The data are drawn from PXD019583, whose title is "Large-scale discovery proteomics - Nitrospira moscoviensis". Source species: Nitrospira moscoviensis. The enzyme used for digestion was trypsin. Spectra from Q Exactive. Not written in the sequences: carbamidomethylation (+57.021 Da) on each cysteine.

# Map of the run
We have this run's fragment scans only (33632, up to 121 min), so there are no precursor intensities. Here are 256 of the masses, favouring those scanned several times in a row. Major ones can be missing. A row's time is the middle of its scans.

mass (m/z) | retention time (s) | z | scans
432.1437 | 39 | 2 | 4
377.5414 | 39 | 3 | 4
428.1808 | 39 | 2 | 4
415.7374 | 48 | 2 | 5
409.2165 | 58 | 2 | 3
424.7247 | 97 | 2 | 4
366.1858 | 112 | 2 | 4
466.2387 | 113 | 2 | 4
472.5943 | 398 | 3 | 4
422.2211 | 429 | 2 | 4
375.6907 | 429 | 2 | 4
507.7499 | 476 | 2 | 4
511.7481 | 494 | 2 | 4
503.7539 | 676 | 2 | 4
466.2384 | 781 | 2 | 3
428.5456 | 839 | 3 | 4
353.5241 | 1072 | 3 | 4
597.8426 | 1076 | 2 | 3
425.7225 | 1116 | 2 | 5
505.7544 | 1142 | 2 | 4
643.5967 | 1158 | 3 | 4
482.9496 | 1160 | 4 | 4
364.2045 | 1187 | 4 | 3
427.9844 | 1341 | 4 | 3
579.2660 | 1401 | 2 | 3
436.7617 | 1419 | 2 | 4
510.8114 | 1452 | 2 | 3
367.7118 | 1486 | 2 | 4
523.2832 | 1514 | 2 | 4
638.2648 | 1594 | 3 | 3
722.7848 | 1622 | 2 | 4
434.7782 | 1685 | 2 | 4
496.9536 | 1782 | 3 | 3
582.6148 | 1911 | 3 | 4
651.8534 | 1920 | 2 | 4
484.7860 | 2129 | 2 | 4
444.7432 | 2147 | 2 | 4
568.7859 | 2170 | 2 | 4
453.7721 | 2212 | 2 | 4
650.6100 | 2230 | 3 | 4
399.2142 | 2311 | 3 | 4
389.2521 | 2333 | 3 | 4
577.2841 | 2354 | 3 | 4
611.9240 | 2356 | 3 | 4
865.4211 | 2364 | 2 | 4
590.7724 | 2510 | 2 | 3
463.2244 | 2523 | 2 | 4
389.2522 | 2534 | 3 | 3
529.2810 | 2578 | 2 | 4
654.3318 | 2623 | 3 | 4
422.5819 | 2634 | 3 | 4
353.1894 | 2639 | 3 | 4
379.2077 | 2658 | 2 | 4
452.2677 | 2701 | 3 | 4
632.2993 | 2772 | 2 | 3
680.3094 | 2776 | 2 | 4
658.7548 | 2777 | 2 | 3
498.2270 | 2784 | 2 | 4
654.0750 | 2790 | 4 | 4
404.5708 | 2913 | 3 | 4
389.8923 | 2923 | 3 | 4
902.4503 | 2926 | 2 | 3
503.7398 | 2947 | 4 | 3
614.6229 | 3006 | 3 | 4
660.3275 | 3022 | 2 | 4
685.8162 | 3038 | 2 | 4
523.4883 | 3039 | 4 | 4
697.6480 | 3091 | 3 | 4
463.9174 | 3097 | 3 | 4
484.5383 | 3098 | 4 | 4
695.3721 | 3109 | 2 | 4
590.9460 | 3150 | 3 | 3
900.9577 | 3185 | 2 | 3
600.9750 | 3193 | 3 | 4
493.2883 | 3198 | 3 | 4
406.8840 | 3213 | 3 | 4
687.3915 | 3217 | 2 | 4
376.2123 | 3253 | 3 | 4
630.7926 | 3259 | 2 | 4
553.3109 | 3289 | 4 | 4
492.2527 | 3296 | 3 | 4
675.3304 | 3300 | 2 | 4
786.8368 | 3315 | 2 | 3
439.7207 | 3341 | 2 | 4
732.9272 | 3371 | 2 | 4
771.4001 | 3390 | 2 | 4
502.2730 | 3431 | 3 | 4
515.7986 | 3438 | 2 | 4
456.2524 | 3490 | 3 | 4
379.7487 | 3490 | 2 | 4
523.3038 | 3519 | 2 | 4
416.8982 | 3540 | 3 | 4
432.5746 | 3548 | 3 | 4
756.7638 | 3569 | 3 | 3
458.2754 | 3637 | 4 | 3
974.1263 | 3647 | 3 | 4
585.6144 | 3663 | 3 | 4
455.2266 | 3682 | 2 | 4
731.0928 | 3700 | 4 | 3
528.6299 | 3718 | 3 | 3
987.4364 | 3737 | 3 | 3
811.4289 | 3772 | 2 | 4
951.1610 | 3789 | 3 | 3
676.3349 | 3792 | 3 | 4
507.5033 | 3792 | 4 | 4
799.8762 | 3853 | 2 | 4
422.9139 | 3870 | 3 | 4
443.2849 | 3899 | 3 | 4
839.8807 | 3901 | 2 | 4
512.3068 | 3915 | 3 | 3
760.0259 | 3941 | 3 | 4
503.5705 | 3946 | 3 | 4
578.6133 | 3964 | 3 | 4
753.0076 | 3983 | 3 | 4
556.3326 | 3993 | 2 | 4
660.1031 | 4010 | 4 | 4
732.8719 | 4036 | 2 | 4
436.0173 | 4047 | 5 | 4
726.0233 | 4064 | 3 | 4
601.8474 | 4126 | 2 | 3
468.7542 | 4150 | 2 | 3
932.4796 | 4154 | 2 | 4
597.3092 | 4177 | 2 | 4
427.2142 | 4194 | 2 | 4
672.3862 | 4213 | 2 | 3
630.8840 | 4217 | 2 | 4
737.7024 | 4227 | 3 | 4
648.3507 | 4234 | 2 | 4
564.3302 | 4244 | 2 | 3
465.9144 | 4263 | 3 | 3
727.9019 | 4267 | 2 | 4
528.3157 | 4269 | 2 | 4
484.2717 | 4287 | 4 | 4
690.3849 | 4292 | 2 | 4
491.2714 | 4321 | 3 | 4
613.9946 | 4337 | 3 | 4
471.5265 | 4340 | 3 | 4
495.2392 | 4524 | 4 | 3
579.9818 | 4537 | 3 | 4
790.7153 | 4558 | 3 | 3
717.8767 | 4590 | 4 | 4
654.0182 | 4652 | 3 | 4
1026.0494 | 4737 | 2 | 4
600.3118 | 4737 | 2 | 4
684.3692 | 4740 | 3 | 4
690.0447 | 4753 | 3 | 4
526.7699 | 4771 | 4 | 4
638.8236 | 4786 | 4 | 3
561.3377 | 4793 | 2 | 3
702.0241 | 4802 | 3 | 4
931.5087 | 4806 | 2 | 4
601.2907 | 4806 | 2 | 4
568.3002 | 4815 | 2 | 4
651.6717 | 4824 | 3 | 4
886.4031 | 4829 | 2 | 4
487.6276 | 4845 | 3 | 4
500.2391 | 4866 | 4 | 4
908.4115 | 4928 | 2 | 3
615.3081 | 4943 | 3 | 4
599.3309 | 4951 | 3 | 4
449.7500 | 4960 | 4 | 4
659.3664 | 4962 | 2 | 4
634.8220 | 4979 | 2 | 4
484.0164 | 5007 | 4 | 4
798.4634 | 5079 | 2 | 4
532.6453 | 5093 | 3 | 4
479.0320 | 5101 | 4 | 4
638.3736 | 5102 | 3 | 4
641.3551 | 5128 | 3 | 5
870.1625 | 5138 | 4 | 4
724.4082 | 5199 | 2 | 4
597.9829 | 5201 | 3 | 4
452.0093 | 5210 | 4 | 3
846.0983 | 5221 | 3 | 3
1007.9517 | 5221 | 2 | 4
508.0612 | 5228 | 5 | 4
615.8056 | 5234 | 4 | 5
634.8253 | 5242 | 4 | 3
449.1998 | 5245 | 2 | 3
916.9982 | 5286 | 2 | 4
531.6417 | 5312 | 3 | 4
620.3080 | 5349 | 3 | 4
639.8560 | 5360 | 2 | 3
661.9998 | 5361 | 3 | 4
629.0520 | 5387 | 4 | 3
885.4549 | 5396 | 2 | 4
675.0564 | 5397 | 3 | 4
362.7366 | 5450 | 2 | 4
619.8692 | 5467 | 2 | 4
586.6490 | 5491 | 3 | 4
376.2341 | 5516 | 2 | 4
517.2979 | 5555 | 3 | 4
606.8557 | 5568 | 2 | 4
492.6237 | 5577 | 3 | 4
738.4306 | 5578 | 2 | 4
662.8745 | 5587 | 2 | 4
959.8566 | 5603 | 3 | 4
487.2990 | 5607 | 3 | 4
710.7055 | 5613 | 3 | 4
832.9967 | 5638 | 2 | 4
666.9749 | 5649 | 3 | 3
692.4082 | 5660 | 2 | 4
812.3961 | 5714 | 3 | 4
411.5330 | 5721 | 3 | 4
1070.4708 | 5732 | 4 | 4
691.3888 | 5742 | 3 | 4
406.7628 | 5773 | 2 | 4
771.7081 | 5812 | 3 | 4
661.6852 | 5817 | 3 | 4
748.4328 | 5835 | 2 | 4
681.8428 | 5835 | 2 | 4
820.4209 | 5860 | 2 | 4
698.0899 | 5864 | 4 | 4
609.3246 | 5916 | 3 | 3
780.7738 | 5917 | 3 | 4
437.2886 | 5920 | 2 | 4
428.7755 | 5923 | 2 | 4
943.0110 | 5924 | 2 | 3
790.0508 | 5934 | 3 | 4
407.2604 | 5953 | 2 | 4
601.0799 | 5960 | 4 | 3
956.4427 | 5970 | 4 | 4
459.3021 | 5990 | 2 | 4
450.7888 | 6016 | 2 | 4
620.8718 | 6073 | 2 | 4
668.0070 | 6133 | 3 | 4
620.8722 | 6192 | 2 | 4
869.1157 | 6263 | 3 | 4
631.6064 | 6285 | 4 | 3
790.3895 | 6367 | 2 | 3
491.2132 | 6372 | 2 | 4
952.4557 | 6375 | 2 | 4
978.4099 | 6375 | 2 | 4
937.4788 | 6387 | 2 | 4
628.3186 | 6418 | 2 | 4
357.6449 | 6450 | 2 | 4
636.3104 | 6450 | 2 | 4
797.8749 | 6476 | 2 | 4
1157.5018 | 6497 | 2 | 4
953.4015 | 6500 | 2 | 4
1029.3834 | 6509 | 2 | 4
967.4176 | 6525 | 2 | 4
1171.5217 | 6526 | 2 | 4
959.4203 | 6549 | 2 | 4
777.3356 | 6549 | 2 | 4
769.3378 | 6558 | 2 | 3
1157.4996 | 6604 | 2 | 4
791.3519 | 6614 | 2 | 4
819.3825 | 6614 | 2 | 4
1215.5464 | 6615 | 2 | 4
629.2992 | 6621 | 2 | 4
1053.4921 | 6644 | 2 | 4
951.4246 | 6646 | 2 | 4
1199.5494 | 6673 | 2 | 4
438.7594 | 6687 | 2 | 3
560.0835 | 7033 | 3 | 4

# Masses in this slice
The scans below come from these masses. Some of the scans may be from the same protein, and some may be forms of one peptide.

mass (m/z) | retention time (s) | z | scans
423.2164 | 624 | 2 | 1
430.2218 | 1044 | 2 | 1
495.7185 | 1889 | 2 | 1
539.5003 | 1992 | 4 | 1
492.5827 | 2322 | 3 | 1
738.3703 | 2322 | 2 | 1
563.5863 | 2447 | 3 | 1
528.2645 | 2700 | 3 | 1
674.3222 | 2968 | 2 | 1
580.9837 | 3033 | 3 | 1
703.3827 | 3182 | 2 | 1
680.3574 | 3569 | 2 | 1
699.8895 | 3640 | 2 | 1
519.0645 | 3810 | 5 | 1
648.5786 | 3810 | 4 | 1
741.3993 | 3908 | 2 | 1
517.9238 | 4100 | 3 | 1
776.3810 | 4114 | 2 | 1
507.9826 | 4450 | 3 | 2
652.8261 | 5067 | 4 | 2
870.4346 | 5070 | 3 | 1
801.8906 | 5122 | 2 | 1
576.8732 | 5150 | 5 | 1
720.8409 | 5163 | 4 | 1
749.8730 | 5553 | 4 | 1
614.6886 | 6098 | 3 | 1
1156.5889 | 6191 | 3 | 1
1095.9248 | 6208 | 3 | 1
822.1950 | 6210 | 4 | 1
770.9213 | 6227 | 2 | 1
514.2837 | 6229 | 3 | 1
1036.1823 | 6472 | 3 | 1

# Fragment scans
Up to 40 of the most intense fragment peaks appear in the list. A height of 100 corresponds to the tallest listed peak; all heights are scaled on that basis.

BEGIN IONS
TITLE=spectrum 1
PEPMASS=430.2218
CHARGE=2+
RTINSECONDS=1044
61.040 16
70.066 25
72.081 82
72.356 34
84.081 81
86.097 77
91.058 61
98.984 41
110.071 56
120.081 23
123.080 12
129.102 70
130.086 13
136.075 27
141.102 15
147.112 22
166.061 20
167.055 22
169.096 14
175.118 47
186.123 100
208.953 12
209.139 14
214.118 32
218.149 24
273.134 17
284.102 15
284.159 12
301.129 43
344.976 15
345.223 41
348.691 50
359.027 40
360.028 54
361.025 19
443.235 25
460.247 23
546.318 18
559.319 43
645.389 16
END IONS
Peak annotations: immonium V 72.081, immonium L/I 86.097, immonium H 110.071, y6(2+) 348.691, y1 175.118, b2 301.129, y5 559.319, y3 345.223, immonium Y 136.075, y4 460.247, a2 273.134
Proposed peptide: YHVDGIR - 99%

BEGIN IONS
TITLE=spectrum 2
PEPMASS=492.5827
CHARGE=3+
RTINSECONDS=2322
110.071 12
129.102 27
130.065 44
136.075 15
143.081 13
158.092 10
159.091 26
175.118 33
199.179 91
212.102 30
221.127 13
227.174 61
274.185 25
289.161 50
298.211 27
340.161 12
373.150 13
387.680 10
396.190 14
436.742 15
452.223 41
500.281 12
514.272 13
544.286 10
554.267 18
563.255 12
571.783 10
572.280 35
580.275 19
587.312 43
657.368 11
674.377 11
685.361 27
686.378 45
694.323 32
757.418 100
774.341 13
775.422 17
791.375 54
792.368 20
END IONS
Peak annotations: y7 791.375, y3 289.161, y4 452.223, b5 572.280, y1 175.118, y6 694.323, b6 685.361, immonium W 159.091, y5 580.275, b5-H2O 554.267, immonium Y 136.075, y7(2+) 396.190, y7-NH3 774.341, int. GEW 373.150, y5-NH3 563.255, int. PNQ 340.161, a6 657.368, a5 544.286, y1-NH3 158.092, y7-NH3(2+) 387.680
Proposed peptide: KAGEWIPNQYGGR - 99%
Probable second peptide in the scan: LLAVSPEVR/2 at m/z 492.30, with b2 227.174, y2 274.185, b3 298.211, y4 500.281, y5 587.312, y6 686.378, y7 757.418

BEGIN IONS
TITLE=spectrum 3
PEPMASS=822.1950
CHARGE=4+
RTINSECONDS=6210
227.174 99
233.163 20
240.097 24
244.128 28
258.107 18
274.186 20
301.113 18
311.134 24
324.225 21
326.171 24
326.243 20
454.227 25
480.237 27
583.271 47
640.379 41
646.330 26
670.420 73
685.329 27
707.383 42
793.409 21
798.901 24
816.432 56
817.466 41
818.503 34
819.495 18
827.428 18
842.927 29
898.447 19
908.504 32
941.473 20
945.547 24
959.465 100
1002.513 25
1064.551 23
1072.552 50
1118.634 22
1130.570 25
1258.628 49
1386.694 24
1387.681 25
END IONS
Peak annotations: y8 959.465, b2 227.174, y9 1072.552, y10 1258.628, int. PDLQE 583.271, y6 707.383, b8 908.504, y14(2+) 842.927, y8(2+) 480.237, y11-NH3(2+) 685.329, int. PDLQ 454.227, y11 1386.694, y13-NH3(2+) 798.901, int. QE-H2O 240.097, int. PDL 326.171, b10 1118.634, int. PIL 324.225, y2 274.186, b3 326.243, y15-NH3(2+) 898.447, int. QE 258.107
Proposed peptide: LIVPDLQEPILIEQAQVQWIHDQTFGVR - 90%

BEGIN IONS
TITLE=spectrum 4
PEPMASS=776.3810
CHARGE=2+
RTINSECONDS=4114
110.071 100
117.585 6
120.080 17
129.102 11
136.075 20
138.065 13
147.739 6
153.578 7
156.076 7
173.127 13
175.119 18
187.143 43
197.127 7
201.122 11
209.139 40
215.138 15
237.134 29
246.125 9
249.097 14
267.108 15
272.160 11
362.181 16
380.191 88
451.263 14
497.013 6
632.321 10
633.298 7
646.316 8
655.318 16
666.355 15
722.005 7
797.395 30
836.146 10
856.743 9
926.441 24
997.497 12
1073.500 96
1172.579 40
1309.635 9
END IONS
Peak annotations: immonium H 110.071, y9 1073.500, b3 380.191, y10 1172.579, int. HV-CO 209.139, y7 797.395, int. HV 237.134, y8 926.441, y1 175.119, immonium F 120.080, y11(2+) 655.318, b3-H2O 362.181, a2 215.138, int. EH 267.108, y6 666.355, int. EH-H2O 249.097, y11 1309.635, y11-H2O(2+) 646.316
Proposed peptide: LEHVFEMAVFSSR - 99%

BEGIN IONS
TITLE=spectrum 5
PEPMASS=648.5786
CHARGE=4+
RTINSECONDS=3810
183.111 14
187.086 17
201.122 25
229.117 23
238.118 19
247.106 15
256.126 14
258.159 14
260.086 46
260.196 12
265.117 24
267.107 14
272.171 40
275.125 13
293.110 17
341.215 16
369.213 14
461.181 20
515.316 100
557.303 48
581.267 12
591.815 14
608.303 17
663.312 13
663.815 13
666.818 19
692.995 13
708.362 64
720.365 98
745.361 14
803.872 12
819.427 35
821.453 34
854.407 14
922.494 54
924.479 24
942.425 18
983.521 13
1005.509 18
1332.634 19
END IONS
Peak annotations: y5 515.316, a2 201.122, b2 229.117, int. PGT-H2O 238.118, b5 608.303, int. PGTI 369.213, y5(2+) 258.159, int. PGT 256.126, b14-H2O(2+) 854.407, b6 745.361, b11(2+) isotope 663.815, b11(2+) 663.312, b17(3+) 692.995, y2 260.196, int. PDRPD 581.267
Proposed peptide: LDLEHHPDRPDWLTHVDPGTIK - 90%
Probable second peptide in the scan: EYWVYGVEPR/2 at m/z 649.31, with y2 272.171, b2 293.110, y5 557.303, y6 720.365, y7 819.427, y8 1005.509

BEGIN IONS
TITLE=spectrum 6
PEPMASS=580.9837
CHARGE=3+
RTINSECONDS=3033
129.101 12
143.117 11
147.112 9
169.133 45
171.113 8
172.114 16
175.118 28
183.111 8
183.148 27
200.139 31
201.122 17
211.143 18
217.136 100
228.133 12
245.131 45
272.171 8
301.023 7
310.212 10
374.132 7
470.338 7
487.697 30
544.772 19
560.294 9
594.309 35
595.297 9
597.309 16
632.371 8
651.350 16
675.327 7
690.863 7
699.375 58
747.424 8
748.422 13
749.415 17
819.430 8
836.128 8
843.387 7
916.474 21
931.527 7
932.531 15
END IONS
Peak annotations: a2 217.136, y12(2+) 699.375, b2 245.131, y10(2+) 594.309, y1 175.118, y9(2+) 544.772, int. LVP 310.212, y12-NH3(2+) 690.863
Proposed peptide: MLVPIVVEQTNRGER - 90%

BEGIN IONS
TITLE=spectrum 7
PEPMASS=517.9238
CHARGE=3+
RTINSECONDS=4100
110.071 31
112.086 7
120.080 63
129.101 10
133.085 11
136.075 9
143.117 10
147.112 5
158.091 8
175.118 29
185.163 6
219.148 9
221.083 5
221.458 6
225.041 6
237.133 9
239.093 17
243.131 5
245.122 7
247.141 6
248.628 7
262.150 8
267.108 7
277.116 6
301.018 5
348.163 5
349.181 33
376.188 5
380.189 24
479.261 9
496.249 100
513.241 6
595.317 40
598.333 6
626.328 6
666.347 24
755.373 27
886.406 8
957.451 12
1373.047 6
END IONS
The same neutral mass as scan 4, in a different charge state and at about the same time. The peaks in common include that scan's b3, y1 and y6.
Peak annotations: y4 496.249, immonium F 120.080, y5 595.317, y3 349.181, immonium H 110.071, y1 175.118, b6 755.373, y6 666.347, b3 380.189, b8 957.451, int. HV 237.133, int. VF-CO 219.148, b4 479.261, b7 886.406, y2 262.150, y1-NH3 158.091, immonium R-NH3 112.086, y2-NH3 245.122, int. EH 267.108, y4(2+) 248.628, int. EHVF 513.241, b5 626.328, a5 598.333, int. VF 247.141, int. FE 277.116, int. VFE 376.188, b2 243.131
Proposed peptide: LEHVFEMAVFSSR - 99%

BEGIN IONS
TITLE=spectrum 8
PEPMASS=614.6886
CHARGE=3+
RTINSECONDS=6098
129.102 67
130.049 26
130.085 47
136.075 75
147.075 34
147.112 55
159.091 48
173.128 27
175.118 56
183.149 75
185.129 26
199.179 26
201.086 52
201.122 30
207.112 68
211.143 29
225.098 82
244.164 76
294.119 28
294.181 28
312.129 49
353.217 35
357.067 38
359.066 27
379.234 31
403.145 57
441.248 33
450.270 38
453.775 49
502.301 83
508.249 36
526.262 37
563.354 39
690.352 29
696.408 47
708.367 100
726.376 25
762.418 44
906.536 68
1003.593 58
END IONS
Peak annotations: b7-H2O 708.367, y9(2+) 502.301, b2 225.098, int. LP-CO 183.149, y8 906.536, y1-H2O 129.102, y9 1003.593, y1 147.112, y8(2+) 453.775, b3 312.129, y1-NH3 130.085, y6 696.408, int. PPLAAL 563.354, int. PPLAA 450.270, b5 526.262, b5-H2O 508.249, int. PLAA 353.217, y3 441.248, int. PPLA 379.234, int. SI 201.122, int. LP 211.143, b3-H2O 294.119, y2 294.181, int. SI-CO 173.128, int. LA 185.129, b7 726.376
Proposed peptide: SHSITVTLPPLAALFFK - 99%

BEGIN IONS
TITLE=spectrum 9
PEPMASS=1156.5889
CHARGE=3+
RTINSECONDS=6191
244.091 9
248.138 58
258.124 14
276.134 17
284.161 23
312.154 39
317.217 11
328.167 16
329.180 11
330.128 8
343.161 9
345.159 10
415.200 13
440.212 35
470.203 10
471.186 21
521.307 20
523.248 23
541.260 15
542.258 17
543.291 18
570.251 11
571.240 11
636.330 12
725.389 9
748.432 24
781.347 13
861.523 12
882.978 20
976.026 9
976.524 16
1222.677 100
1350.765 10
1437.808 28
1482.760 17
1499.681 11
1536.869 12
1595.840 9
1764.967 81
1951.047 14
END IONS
Peak annotations: y12 1222.677, y17 1764.967, a2 248.138, int. PDV 312.154, int. PDVQ 440.212, y14 1437.808, y8 748.432, b4-NH3 471.186, y5 521.307, y17(2+) 882.978, int. PMVSK 543.291, b2 276.134, y18(2+) isotope 976.524, int. PMV 328.167, int. PDVQT 541.260, b2-H2O 258.124, y18 1951.047, int. PMVS 415.200, y9 861.523, y15 1536.869, int. VQT 329.180, b14-H2O 1499.681, b5-NH3 570.251, y3 317.217, y13 1350.765, b4-H2O 470.203, y18(2+) 976.026, int. DVQ 343.161, int. AEE 330.128
Proposed peptide: QFPDVQTIAEESTAWPMVSKPTYLGGLGFGLK - 90%

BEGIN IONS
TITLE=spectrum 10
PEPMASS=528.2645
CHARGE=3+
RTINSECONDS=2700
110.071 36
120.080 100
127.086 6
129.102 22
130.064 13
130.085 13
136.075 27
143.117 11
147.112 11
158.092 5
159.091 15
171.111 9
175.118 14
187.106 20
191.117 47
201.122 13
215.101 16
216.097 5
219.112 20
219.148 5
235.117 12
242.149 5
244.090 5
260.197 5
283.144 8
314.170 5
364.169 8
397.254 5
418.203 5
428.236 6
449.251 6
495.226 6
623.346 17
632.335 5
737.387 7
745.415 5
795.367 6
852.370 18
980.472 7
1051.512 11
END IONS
Peak annotations: immonium F 120.080, a2 191.117, immonium H 110.071, y1-H2O 129.102, b2 219.112, int. VD-CO 187.106, y5 623.346, int. VD 215.101, y1-NH3 130.085, int. VA-CO 143.117, y1 147.112, y9 1051.512, int. VA 171.111, y8 980.472, y6 737.387, int. VDV 314.170, y3 397.254, y2 260.197, int. NE 244.090, int. NE-CO 216.097
Proposed peptide: AFVDVANENPEHIK - 99%

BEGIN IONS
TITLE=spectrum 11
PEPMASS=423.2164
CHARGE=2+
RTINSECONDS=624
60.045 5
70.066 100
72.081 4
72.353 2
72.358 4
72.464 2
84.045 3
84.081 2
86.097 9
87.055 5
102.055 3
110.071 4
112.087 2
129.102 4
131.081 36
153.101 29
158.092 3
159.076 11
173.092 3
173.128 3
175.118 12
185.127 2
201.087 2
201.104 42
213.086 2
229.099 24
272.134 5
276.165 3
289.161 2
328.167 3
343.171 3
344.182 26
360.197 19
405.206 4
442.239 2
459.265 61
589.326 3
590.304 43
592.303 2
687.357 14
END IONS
Peak annotations: immonium P 70.066, y4 459.265, y5 590.304, int. PM-CO 201.104, a2 131.081, y6(2+) 344.182, int. PM 229.099, y3 360.197, y6 687.357, y1 175.118, b2 159.076, y2-NH3 272.134, a1 60.045, immonium N 87.055, immonium V 72.081, y1-NH3 158.092, int. PMV 328.167, y3-NH3 343.171, y2 289.161, y4-NH3 442.239, immonium R-NH3 112.087
Proposed peptide: SAPMVANR - 99%

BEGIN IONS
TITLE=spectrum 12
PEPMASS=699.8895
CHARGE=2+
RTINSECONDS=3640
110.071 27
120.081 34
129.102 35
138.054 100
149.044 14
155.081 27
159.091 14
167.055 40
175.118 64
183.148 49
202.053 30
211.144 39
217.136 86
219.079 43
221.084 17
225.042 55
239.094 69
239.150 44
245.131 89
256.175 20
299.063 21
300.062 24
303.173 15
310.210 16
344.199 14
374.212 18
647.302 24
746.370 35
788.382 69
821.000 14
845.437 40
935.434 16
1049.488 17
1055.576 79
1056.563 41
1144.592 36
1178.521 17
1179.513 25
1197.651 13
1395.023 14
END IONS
Peak annotations: b2 245.131, a2 217.136, y9 1055.576, y1 175.118, y7 845.437, y6 746.370, y5 647.302, int. LVP 310.210, b3 344.199
Proposed peptide: MLVPIVVEQTNR - 99%
Probable second peptide in the scan: AM(+15.99)ENFPMWAGAR/2 at m/z 698.81, with b2 219.079, y3 303.173, y4 374.212, y7 788.382, y9 1049.488

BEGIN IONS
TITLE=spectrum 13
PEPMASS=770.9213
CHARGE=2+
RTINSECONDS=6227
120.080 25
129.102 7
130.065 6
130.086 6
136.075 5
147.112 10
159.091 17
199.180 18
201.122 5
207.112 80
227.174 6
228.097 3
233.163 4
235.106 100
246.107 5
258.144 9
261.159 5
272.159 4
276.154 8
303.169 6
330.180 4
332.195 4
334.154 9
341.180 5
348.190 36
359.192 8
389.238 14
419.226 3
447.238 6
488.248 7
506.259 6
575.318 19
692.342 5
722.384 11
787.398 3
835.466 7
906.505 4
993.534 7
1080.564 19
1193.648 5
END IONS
Peak annotations: b2 235.106, a2 207.112, b3 348.190, immonium F 120.080, y4 575.318, y9 1080.564, int. LI-CO 199.180, immonium W 159.091, y3 389.238, y5 722.384, y1 147.112, y2-H2O 258.144, int. FW 334.154, y2 276.154, int. ISSA 359.192, y1-H2O 129.102, y8 993.534, y6 835.466, int. LFW 447.238, y1-NH3 130.086, int. LI 227.174, y10 1193.648, int. IS 201.122, int. SSA 246.107, int. FL 261.159, int. SAL 272.159, int. FL-CO 233.163, y7 906.505, int. ALF 332.195, b3-H2O 330.180, int. SSA-H2O 228.097, int. SALF 419.226
Proposed peptide: SFLISSALFWLEK - 99%

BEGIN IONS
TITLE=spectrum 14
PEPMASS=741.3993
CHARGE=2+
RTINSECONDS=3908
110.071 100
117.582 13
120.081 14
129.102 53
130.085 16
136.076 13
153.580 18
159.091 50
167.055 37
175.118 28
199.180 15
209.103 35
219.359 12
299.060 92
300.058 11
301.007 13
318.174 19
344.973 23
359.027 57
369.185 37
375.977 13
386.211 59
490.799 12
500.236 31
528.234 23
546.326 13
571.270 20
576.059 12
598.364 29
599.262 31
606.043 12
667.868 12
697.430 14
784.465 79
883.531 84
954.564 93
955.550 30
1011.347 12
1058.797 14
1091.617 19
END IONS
Peak annotations: immonium H 110.071, y10 954.564, y9 883.531, y8 784.465, y4 386.211, immonium W 159.091, y4-NH3 369.185, int. HA 209.103, b5 599.262, a4 500.236, y6 598.364, y1 175.118, b4 528.234, a5 571.270, y11 1091.617, y7 697.430, immonium F 120.081, y11(2+) 546.326, y13(2+) 667.868
Proposed peptide: FGWHAVSVIVPGGR - 99%

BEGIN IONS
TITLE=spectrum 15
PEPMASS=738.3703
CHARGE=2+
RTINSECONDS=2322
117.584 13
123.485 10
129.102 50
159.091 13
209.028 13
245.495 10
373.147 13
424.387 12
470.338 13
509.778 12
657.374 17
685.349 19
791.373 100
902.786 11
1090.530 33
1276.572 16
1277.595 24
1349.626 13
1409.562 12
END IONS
Peak annotations: y7 791.373, y9 1090.530, immonium W 159.091
Proposed peptide: KAGEWIPNQYGGR - 60%

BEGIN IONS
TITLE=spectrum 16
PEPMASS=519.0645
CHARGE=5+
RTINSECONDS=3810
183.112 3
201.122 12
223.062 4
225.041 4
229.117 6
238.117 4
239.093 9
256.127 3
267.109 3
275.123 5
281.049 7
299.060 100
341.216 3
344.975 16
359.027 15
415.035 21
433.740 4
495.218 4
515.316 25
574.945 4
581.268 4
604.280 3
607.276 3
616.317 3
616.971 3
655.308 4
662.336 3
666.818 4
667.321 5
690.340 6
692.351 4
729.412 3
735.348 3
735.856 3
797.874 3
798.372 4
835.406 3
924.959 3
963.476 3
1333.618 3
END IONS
Peak annotations: y5 515.316, a2 201.122, b2 229.117, y8(2+) 433.740, y16(3+) 616.317, y7 729.412
Proposed peptide: LDLEHHPDRPDWLTHVDPGTIK - 60%

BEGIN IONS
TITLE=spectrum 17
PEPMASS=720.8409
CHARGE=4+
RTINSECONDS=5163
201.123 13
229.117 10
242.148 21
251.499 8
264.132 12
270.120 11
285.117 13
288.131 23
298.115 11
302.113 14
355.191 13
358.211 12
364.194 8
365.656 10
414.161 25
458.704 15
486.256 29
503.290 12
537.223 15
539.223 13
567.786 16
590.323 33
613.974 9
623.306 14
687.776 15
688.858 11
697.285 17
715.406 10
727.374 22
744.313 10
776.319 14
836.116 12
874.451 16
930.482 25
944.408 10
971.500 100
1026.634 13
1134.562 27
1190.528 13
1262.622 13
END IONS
Peak annotations: y8 971.500, y5 590.323, y8(2+) 486.256, y9 1134.562, a2 288.131, y6 727.374, int. LQ 242.148, y7 874.451, y9(2+) 567.786, b9-H2O(2+) 537.223, b11-H2O(2+) 687.776, y10-NH3(2+) 623.306, int. WD 302.113, int. SL 201.123, y10 1262.622, y6-H2O(2+) 355.191, y4 503.290, b2-H2O 298.115, int. VE 229.117, b12-H2O(2+) 744.313, b8-H2O 944.408, y6(2+) 364.194
Proposed peptide: EWAHDHSVEWDLLQYPFHSSLQR - 90%

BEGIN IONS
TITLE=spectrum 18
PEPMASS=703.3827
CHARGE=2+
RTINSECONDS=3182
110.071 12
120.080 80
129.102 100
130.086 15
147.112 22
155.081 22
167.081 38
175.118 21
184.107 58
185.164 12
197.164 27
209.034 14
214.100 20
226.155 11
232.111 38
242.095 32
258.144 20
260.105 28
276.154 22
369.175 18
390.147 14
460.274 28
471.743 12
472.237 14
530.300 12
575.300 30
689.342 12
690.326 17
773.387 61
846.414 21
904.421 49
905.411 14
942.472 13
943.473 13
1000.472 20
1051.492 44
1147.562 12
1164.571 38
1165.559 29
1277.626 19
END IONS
Peak annotations: immonium F 120.080, y8 773.387, y9 904.421, y10 1051.492, y11 1164.571, y1 175.118, y11-NH3 1147.562, y5 530.300
Proposed peptide: KLLFMGGEIGQGR - 99%

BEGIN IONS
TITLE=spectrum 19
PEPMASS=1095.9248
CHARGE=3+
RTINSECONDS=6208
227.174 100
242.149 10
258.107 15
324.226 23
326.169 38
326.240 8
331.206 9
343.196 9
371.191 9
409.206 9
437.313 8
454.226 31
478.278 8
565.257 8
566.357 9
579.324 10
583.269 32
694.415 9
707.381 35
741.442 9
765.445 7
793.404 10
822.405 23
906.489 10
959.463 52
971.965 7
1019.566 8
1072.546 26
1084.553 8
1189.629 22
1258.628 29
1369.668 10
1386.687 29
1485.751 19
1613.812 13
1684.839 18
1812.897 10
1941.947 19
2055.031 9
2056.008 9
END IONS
Same neutral mass as scan 3, in a different charge state and at about the same time. The peaks in common include scan 3's b2, b3, y6, y8, y9, y10 and y11.
Peak annotations: b2 227.174, y8 959.463, int. PDL 326.169, y6 707.381, int. PDLQE 583.269, int. PDLQ 454.226, y11 1386.687, y10 1258.628, y9 1072.546, y7 822.405, int. PIL 324.226, y20(2+) 1189.629, y16 1941.947, y12 1485.751, y14 1684.839, int. QE 258.107, y13 1613.812, y5 579.324, y15 1812.897, y11-NH3 1369.668, int. LQ 242.149, int. LQE 371.191, y3 331.206, int. PILIEQ 694.415, y17 2055.031, b3 326.240, y4 478.278, y18(2+) 1084.553, int. PILI 437.313
Proposed peptide: LIVPDLQEPILIEQAQVQWIHDQTFGVR - 99%

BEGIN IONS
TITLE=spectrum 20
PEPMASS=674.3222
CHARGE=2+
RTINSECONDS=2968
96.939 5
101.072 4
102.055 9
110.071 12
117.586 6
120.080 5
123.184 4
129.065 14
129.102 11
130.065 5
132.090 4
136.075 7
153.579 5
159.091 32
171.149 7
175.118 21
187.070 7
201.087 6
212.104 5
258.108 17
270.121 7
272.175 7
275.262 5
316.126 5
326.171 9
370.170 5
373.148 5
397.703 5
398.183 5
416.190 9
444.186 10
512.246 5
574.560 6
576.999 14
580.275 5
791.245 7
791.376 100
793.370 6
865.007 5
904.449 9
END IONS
Against scan 2, the neutral mass is about 128.10 Da lighter. Recurring here: that scan's y1 and y7. Shifted by that mass: that scan's b5 to 444.186 (b4 here).
Peak annotations: y7 791.376, immonium W 159.091, y1 175.118, b3 258.108, b2 129.065, b4 444.186, a4 416.190, immonium E 102.055, immonium Y 136.075, int. GE 187.070, int. EW 316.126, int. PN 212.104, int. GEW 373.148, a2 101.072
Proposed peptide: AGEWIPNQYGGR - 99%

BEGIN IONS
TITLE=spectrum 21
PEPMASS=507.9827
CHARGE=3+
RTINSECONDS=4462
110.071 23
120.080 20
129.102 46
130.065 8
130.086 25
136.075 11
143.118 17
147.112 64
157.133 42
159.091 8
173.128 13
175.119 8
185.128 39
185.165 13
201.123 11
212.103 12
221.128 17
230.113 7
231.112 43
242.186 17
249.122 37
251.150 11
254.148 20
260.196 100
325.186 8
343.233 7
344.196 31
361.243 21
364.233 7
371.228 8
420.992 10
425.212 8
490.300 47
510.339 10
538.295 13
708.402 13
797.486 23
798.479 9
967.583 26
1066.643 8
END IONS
Peak annotations: y2 260.196, y1 147.112, y1-H2O 129.102, a2 157.133, b2 185.128, y9 967.583, y1-NH3 130.086, immonium H 110.071, y7 797.486, y2-H2O 242.186, int. SL-CO 173.128, int. AAS-H2O 212.103, int. IH 251.150, int. SL 201.123, y4 510.339, b4-H2O 325.186, int. SSIH 425.212, int. ASLV 371.228, int. IHL 364.233, int. AAS 230.113
Proposed peptide: LAASLVGISSIHLLK - 99%

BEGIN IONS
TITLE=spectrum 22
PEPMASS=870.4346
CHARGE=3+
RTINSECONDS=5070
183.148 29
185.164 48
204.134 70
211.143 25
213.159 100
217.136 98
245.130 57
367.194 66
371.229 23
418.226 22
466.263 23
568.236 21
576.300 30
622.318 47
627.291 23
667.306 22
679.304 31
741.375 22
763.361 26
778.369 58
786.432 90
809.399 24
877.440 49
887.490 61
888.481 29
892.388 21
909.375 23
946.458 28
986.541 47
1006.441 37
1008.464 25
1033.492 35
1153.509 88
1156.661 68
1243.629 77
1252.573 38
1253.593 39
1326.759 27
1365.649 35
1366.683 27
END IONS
Peak annotations: int. VL 213.159, a2 217.136, b9 1153.509, y11 1243.629, y2 204.134, y3 367.194, b2 245.130, int. VL-CO 185.164, y11(2+) 622.318, b10 1252.573, b8 1006.441, y9 1033.492, b11 1365.649, int. PLSHDE 679.304, int. LP-CO 183.148, y8 946.458, b6 763.361, int. LP 211.143, y7 809.399, y4 466.263, b7 892.388
Proposed peptide: MLYAFHENFVLPLSHDEVVYGK via the M+1 peak - 99%

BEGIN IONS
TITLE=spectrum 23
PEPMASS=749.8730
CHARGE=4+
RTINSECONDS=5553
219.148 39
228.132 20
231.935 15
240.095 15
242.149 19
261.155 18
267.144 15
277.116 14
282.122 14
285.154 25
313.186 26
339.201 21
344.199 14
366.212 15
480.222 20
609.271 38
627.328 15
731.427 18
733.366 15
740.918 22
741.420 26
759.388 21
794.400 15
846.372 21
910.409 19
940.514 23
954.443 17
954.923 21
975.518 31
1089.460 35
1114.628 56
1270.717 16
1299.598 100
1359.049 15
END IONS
Peak annotations: y11 1299.598, a2 219.148, y5 609.271, y9 1089.460, b8 975.518, int. QLA 313.186, y15-NH3(2+) 846.372, b4-NH3(2+) 228.132, y4 480.222, int. QL 242.149, y16-NH3(2+) 910.409, y17(2+) 954.443, int. PVF 344.199, int. FE 277.116
Proposed peptide: VFKPVFEQLAQQSGHPIGFFEEMSSR via the M+1 peak - 60%

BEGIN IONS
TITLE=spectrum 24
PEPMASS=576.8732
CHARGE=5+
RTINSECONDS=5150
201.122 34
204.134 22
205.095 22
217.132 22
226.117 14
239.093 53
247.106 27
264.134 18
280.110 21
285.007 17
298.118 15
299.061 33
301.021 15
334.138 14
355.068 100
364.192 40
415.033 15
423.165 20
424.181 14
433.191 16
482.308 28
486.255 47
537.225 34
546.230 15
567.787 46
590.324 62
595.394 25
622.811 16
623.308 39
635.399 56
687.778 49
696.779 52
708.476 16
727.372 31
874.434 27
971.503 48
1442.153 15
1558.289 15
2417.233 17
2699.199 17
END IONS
Same neutral mass as scan 17, at another charge and at about the same time. The peaks in common include scan 17's y5, y6(2+), y8, y8(2+) and y9(2+).
Peak annotations: y5 590.324, b11(2+) 696.779, b11-H2O(2+) 687.778, y8 971.503, y8(2+) 486.255, y9(2+) 567.787, y6(2+) 364.192, y10-NH3(2+) 623.308, int. SL 201.122, b9-H2O(2+) 537.225, b7-H2O(2+) 423.165, y10-H2O(2+) 622.811, b2-H2O 298.118, b9(2+) 546.230
Proposed peptide: EWAHDHSVEWDLLQYPFHSSLQR - 90%

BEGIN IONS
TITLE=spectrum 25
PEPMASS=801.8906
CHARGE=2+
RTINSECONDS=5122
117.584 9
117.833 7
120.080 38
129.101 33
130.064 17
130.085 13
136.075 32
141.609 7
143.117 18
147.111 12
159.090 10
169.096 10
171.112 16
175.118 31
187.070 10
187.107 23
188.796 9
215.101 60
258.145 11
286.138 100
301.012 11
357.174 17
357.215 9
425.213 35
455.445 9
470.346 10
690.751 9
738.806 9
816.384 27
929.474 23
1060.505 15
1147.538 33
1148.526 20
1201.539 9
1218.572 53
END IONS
Peak annotations: b3 286.138, b2 215.101, y10 1218.572, y3 425.213, y9 1147.538, immonium Y 136.075, y1 175.118, y6 816.384, y7 929.474, a2 187.107, int. AV-CO 143.117, int. DAVA 357.174, int. AV 171.112, y8 1060.505, a3 258.145, int. DA 187.070, y10-NH3 1201.539
Proposed peptide: VDAVASMLYLDYSR - 99%

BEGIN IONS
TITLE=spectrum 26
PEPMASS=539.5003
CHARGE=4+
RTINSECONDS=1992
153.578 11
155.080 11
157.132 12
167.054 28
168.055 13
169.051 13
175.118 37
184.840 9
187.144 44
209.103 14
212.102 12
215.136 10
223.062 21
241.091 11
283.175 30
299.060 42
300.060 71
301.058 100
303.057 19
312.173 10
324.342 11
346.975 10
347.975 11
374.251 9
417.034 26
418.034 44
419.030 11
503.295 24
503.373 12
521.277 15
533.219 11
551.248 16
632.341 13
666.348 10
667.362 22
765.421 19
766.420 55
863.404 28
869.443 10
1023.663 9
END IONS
Peak annotations: y1 175.118, y4 503.295, b9(2+) 551.248, y5 632.341, a2 157.132, y3 374.251
Proposed peptide: IAHDTERDYFMSGEEAKR - 90%

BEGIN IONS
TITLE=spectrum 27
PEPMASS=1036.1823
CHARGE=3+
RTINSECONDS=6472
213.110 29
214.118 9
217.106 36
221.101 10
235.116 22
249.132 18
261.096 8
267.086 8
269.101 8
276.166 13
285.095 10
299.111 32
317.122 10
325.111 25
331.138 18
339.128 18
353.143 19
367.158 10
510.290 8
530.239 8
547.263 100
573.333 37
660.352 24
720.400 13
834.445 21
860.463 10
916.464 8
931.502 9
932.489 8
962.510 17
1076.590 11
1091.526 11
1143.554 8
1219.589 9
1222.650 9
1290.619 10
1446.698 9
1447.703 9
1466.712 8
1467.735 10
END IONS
Peak annotations: y5 547.263, y6 660.352, y10 1091.526, y8 860.463, y12 1290.619, y14 isotope 1447.703, y14 1446.698, y9 931.502, y11 1219.589, y5-NH3 530.239
Proposed peptide: TMTLDQ(+0.98)VSLAEAVWIGVAQCASLIPGMSR via the M+1 peak - 60%; else TMTLDQVSLAEAVWIGVAQCASLIPGMSR via the M+2 peak - 25%

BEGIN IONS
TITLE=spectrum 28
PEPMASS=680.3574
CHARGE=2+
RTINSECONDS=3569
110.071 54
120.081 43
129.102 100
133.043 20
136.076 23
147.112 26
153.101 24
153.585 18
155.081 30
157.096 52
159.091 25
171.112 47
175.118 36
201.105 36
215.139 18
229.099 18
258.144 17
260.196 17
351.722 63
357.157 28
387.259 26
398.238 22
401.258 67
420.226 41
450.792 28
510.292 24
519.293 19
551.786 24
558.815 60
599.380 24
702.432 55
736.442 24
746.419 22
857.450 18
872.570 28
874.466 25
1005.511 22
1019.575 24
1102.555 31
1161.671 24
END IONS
Peak annotations: a2 129.102, b2 157.096, y3 420.226, y9 1102.555, int. PMQ 357.157, y1 147.112, y7 874.466, y9(2+) 551.786, y8 1005.511, y6 746.419, immonium C(cam) 133.043, y4 519.293, y7-NH3 857.450, b3 258.144, y2 260.196
Proposed peptide: GVTPMQNIVCLK - 99%

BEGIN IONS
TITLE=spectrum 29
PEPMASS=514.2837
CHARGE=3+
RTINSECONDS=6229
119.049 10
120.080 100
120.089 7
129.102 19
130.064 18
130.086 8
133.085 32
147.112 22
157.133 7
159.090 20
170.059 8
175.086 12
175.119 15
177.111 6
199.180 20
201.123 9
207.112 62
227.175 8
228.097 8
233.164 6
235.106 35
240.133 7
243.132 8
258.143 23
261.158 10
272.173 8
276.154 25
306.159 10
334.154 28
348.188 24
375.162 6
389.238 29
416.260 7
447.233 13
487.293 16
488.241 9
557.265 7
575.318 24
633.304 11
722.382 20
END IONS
The same neutral mass as scan 13, at another charge and at about the same time. The peaks in common include that scan's b2, b3, y1, y2, y3, y4 and y5.
Peak annotations: immonium F 120.080, a2 207.112, b2 235.106, y3 389.238, int. FW 334.154, y2 276.154, y4 575.318, b3 348.188, y2-H2O 258.143, y1 147.112, y5 722.382, immonium W 159.090, int. LI-CO 199.180, y1-H2O 129.102, int. LFW 447.233, int. FW-CO 306.159, int. FL 261.158, int. IS 201.123, y1-NH3 130.086, int. LI 227.175, int. LE 243.132, int. FL-CO 233.164
Proposed peptide: SFLISSALFWLEK - 99%

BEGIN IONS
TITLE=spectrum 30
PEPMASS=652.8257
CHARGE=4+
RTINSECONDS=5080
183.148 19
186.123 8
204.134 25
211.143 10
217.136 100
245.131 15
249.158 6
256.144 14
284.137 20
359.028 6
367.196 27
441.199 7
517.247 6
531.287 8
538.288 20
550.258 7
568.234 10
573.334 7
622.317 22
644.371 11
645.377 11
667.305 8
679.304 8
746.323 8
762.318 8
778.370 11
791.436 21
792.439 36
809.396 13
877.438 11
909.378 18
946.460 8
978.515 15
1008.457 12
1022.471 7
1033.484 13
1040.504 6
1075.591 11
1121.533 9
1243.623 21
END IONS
Peak annotations: a2 217.136, y3 367.196, y2 204.134, y11(2+) 622.317, y11 1243.623, int. LP-CO 183.148, b2 245.131, y9 1033.484, y7 809.396, int. LP 211.143, b19(2+) 1121.533, int. PLSHDE 679.304, y2-H2O 186.123, y8 946.460, int. PLSHD 550.258, b17(2+) 1022.471, y9(2+) 517.247
Proposed peptide: MLYAFHENFVLPLSHDEVVYGK - 90%

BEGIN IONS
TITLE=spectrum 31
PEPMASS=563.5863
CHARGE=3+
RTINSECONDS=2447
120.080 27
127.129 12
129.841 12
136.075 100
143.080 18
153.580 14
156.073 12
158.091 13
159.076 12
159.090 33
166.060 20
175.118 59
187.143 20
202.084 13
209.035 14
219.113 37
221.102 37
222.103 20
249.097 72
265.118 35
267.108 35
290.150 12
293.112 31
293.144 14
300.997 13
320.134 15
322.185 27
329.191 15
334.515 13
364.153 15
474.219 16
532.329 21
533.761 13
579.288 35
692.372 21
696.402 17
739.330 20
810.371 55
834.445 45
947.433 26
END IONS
Peak annotations: b2-H2O 249.097, y1 175.118, y7 810.371, b2 267.108, immonium W 159.090, y2 322.185, immonium F 120.080, y8 947.433, y6 739.330, y8(2+) 474.219, b3-H2O 320.134, y1-NH3 158.091, int. AFA 290.150
Proposed peptide: EHAFAWHANSSEFR - 90%

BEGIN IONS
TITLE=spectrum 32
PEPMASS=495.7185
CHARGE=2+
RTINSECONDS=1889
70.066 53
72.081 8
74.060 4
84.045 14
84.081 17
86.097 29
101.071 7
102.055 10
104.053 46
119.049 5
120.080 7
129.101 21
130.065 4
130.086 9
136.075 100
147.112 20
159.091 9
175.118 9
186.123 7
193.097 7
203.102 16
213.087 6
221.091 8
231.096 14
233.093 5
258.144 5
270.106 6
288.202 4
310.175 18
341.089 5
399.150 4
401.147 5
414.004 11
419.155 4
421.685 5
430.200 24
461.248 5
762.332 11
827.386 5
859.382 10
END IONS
Peak annotations: immonium P 70.066, immonium M 104.053, y7(2+) 430.200, y1-H2O 129.101, y1 147.112, immonium K-NH3 84.081, immonium E-H2O 84.045, y6 762.332, y7 859.382, immonium E 102.055, y1-NH3 130.086, immonium W 159.091, immonium Q 101.071, int. PGD 270.106, y2-NH3 258.144, b4 401.147, y7-NH3(2+) 421.685, y3 461.248, int. PGDE 399.150
Proposed peptide: MPGDEWQK - 99%

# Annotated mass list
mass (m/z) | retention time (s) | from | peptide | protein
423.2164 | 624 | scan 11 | SAPMVANR | UPF0114 protein NITMOv2_0509 (A0A0K2G7P5)
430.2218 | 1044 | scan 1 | YHVDGIR | glgB
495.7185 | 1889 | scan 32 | MPGDEWQK | glgB
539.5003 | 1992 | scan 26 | IAHDTERDYFMSGEEAKR | clpP
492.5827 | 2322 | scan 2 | KAGEWIPNQYGGR | glgB
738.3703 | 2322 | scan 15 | KAGEWIPNQYGGR (uncertain) | glgB, if the peptide is right
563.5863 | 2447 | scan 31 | EHAFAWHANSSEFR | Lipoprotein (A0A0K2G740)
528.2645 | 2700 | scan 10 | AFVDVANENPEHIK | UPF0114 protein NITMOv2_0509 (A0A0K2G7P5)
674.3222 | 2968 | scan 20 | AGEWIPNQYGGR | glgB
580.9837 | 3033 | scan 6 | MLVPIVVEQTNRGER | clpP
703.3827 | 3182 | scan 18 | KLLFMGGEIGQGR | glgB
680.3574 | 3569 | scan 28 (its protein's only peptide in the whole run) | GVTPMQNIVCLK | Putative Radical SAM protein (A0A0K2G7C2) (rests on one peptide)
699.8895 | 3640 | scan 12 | MLVPIVVEQTNR | clpP
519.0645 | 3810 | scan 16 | LDLEHHPDRPDWLTHVDPGTIK (uncertain) | UPF0114 protein NITMOv2_0509 (A0A0K2G7P5), if the peptide is right
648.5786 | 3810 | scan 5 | LDLEHHPDRPDWLTHVDPGTIK | UPF0114 protein NITMOv2_0509 (A0A0K2G7P5)
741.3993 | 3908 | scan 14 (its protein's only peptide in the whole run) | FGWHAVSVIVPGGR | IrrE N-terminal-like domain-containing protein (A0A0K2GEG0) (rests on one peptide)
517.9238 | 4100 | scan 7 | LEHVFEMAVFSSR | UPF0114 protein NITMOv2_0509 (A0A0K2G7P5)
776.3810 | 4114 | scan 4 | LEHVFEMAVFSSR | UPF0114 protein NITMOv2_0509 (A0A0K2G7P5)
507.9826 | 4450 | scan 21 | LAASLVGISSIHLLK | UPF0114 protein NITMOv2_0509 (A0A0K2G7P5)
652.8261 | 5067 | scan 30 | MLYAFHENFVLPLSHDEVVYGK | glgB
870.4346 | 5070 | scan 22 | MLYAFHENFVLPLSHDEVVYGK via the M+1 peak | glgB
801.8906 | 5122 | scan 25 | VDAVASMLYLDYSR | glgB
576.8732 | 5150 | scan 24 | EWAHDHSVEWDLLQYPFHSSLQR | glgB
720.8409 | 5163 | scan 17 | EWAHDHSVEWDLLQYPFHSSLQR | glgB
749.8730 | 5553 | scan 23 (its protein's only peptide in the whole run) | VFKPVFEQLAQQSGHPIGFFEEMSSR via the M+1 peak (uncertain) | Putative Radical SAM protein (A0A0K2G7C2), if the peptide is right (rests on one peptide)
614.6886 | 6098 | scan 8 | SHSITVTLPPLAALFFK | glgB
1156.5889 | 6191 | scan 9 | QFPDVQTIAEESTAWPMVSKPTYLGGLGFGLK | glgB
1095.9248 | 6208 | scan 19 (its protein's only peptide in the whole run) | LIVPDLQEPILIEQAQVQWIHDQTFGVR | PilZ domain-containing protein (A0A0K2GCM3) (rests on one peptide)
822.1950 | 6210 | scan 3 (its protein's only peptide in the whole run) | LIVPDLQEPILIEQAQVQWIHDQTFGVR | PilZ domain-containing protein (A0A0K2GCM3) (rests on one peptide)
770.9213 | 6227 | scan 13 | SFLISSALFWLEK | glgB
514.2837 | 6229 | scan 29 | SFLISSALFWLEK | glgB
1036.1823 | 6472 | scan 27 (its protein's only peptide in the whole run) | TMTLDQ(+0.98)VSLAEAVWIGVAQCASLIPGMSR via the M+1 peak (uncertain) | uppP (rests on one peptide)

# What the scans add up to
- Scans 1, 2, 8, 9, 13, 17, 18, 20, 22, 24, 25, 29, 30 and 32: 11 peptides of 1,4-alpha-glucan branching enzyme GlgB (glgB, A0A0K2GH17). These scans cover residues 301-347, 366-397, 428-449, 456-463, 481-516 and 624-640 of its 645 residues. Scan 15 may belong here too.
- Scans 4, 5, 7, 10, 11 and 21: 5 peptides of UPF0114 protein NITMOv2_0509 (NITMOv2_0509, A0A0K2G7P5). These scans cover residues 16-36, 108-129 and 132-160 of its 189 residues. Scan 16 may belong here too.
- Scans 6, 12 and 26: 3 peptides of ATP-dependent Clp protease proteolytic subunit (clpP, A0A0K2G6Z7). These scans cover residues 1-15 and 164-181 of its 210 residues.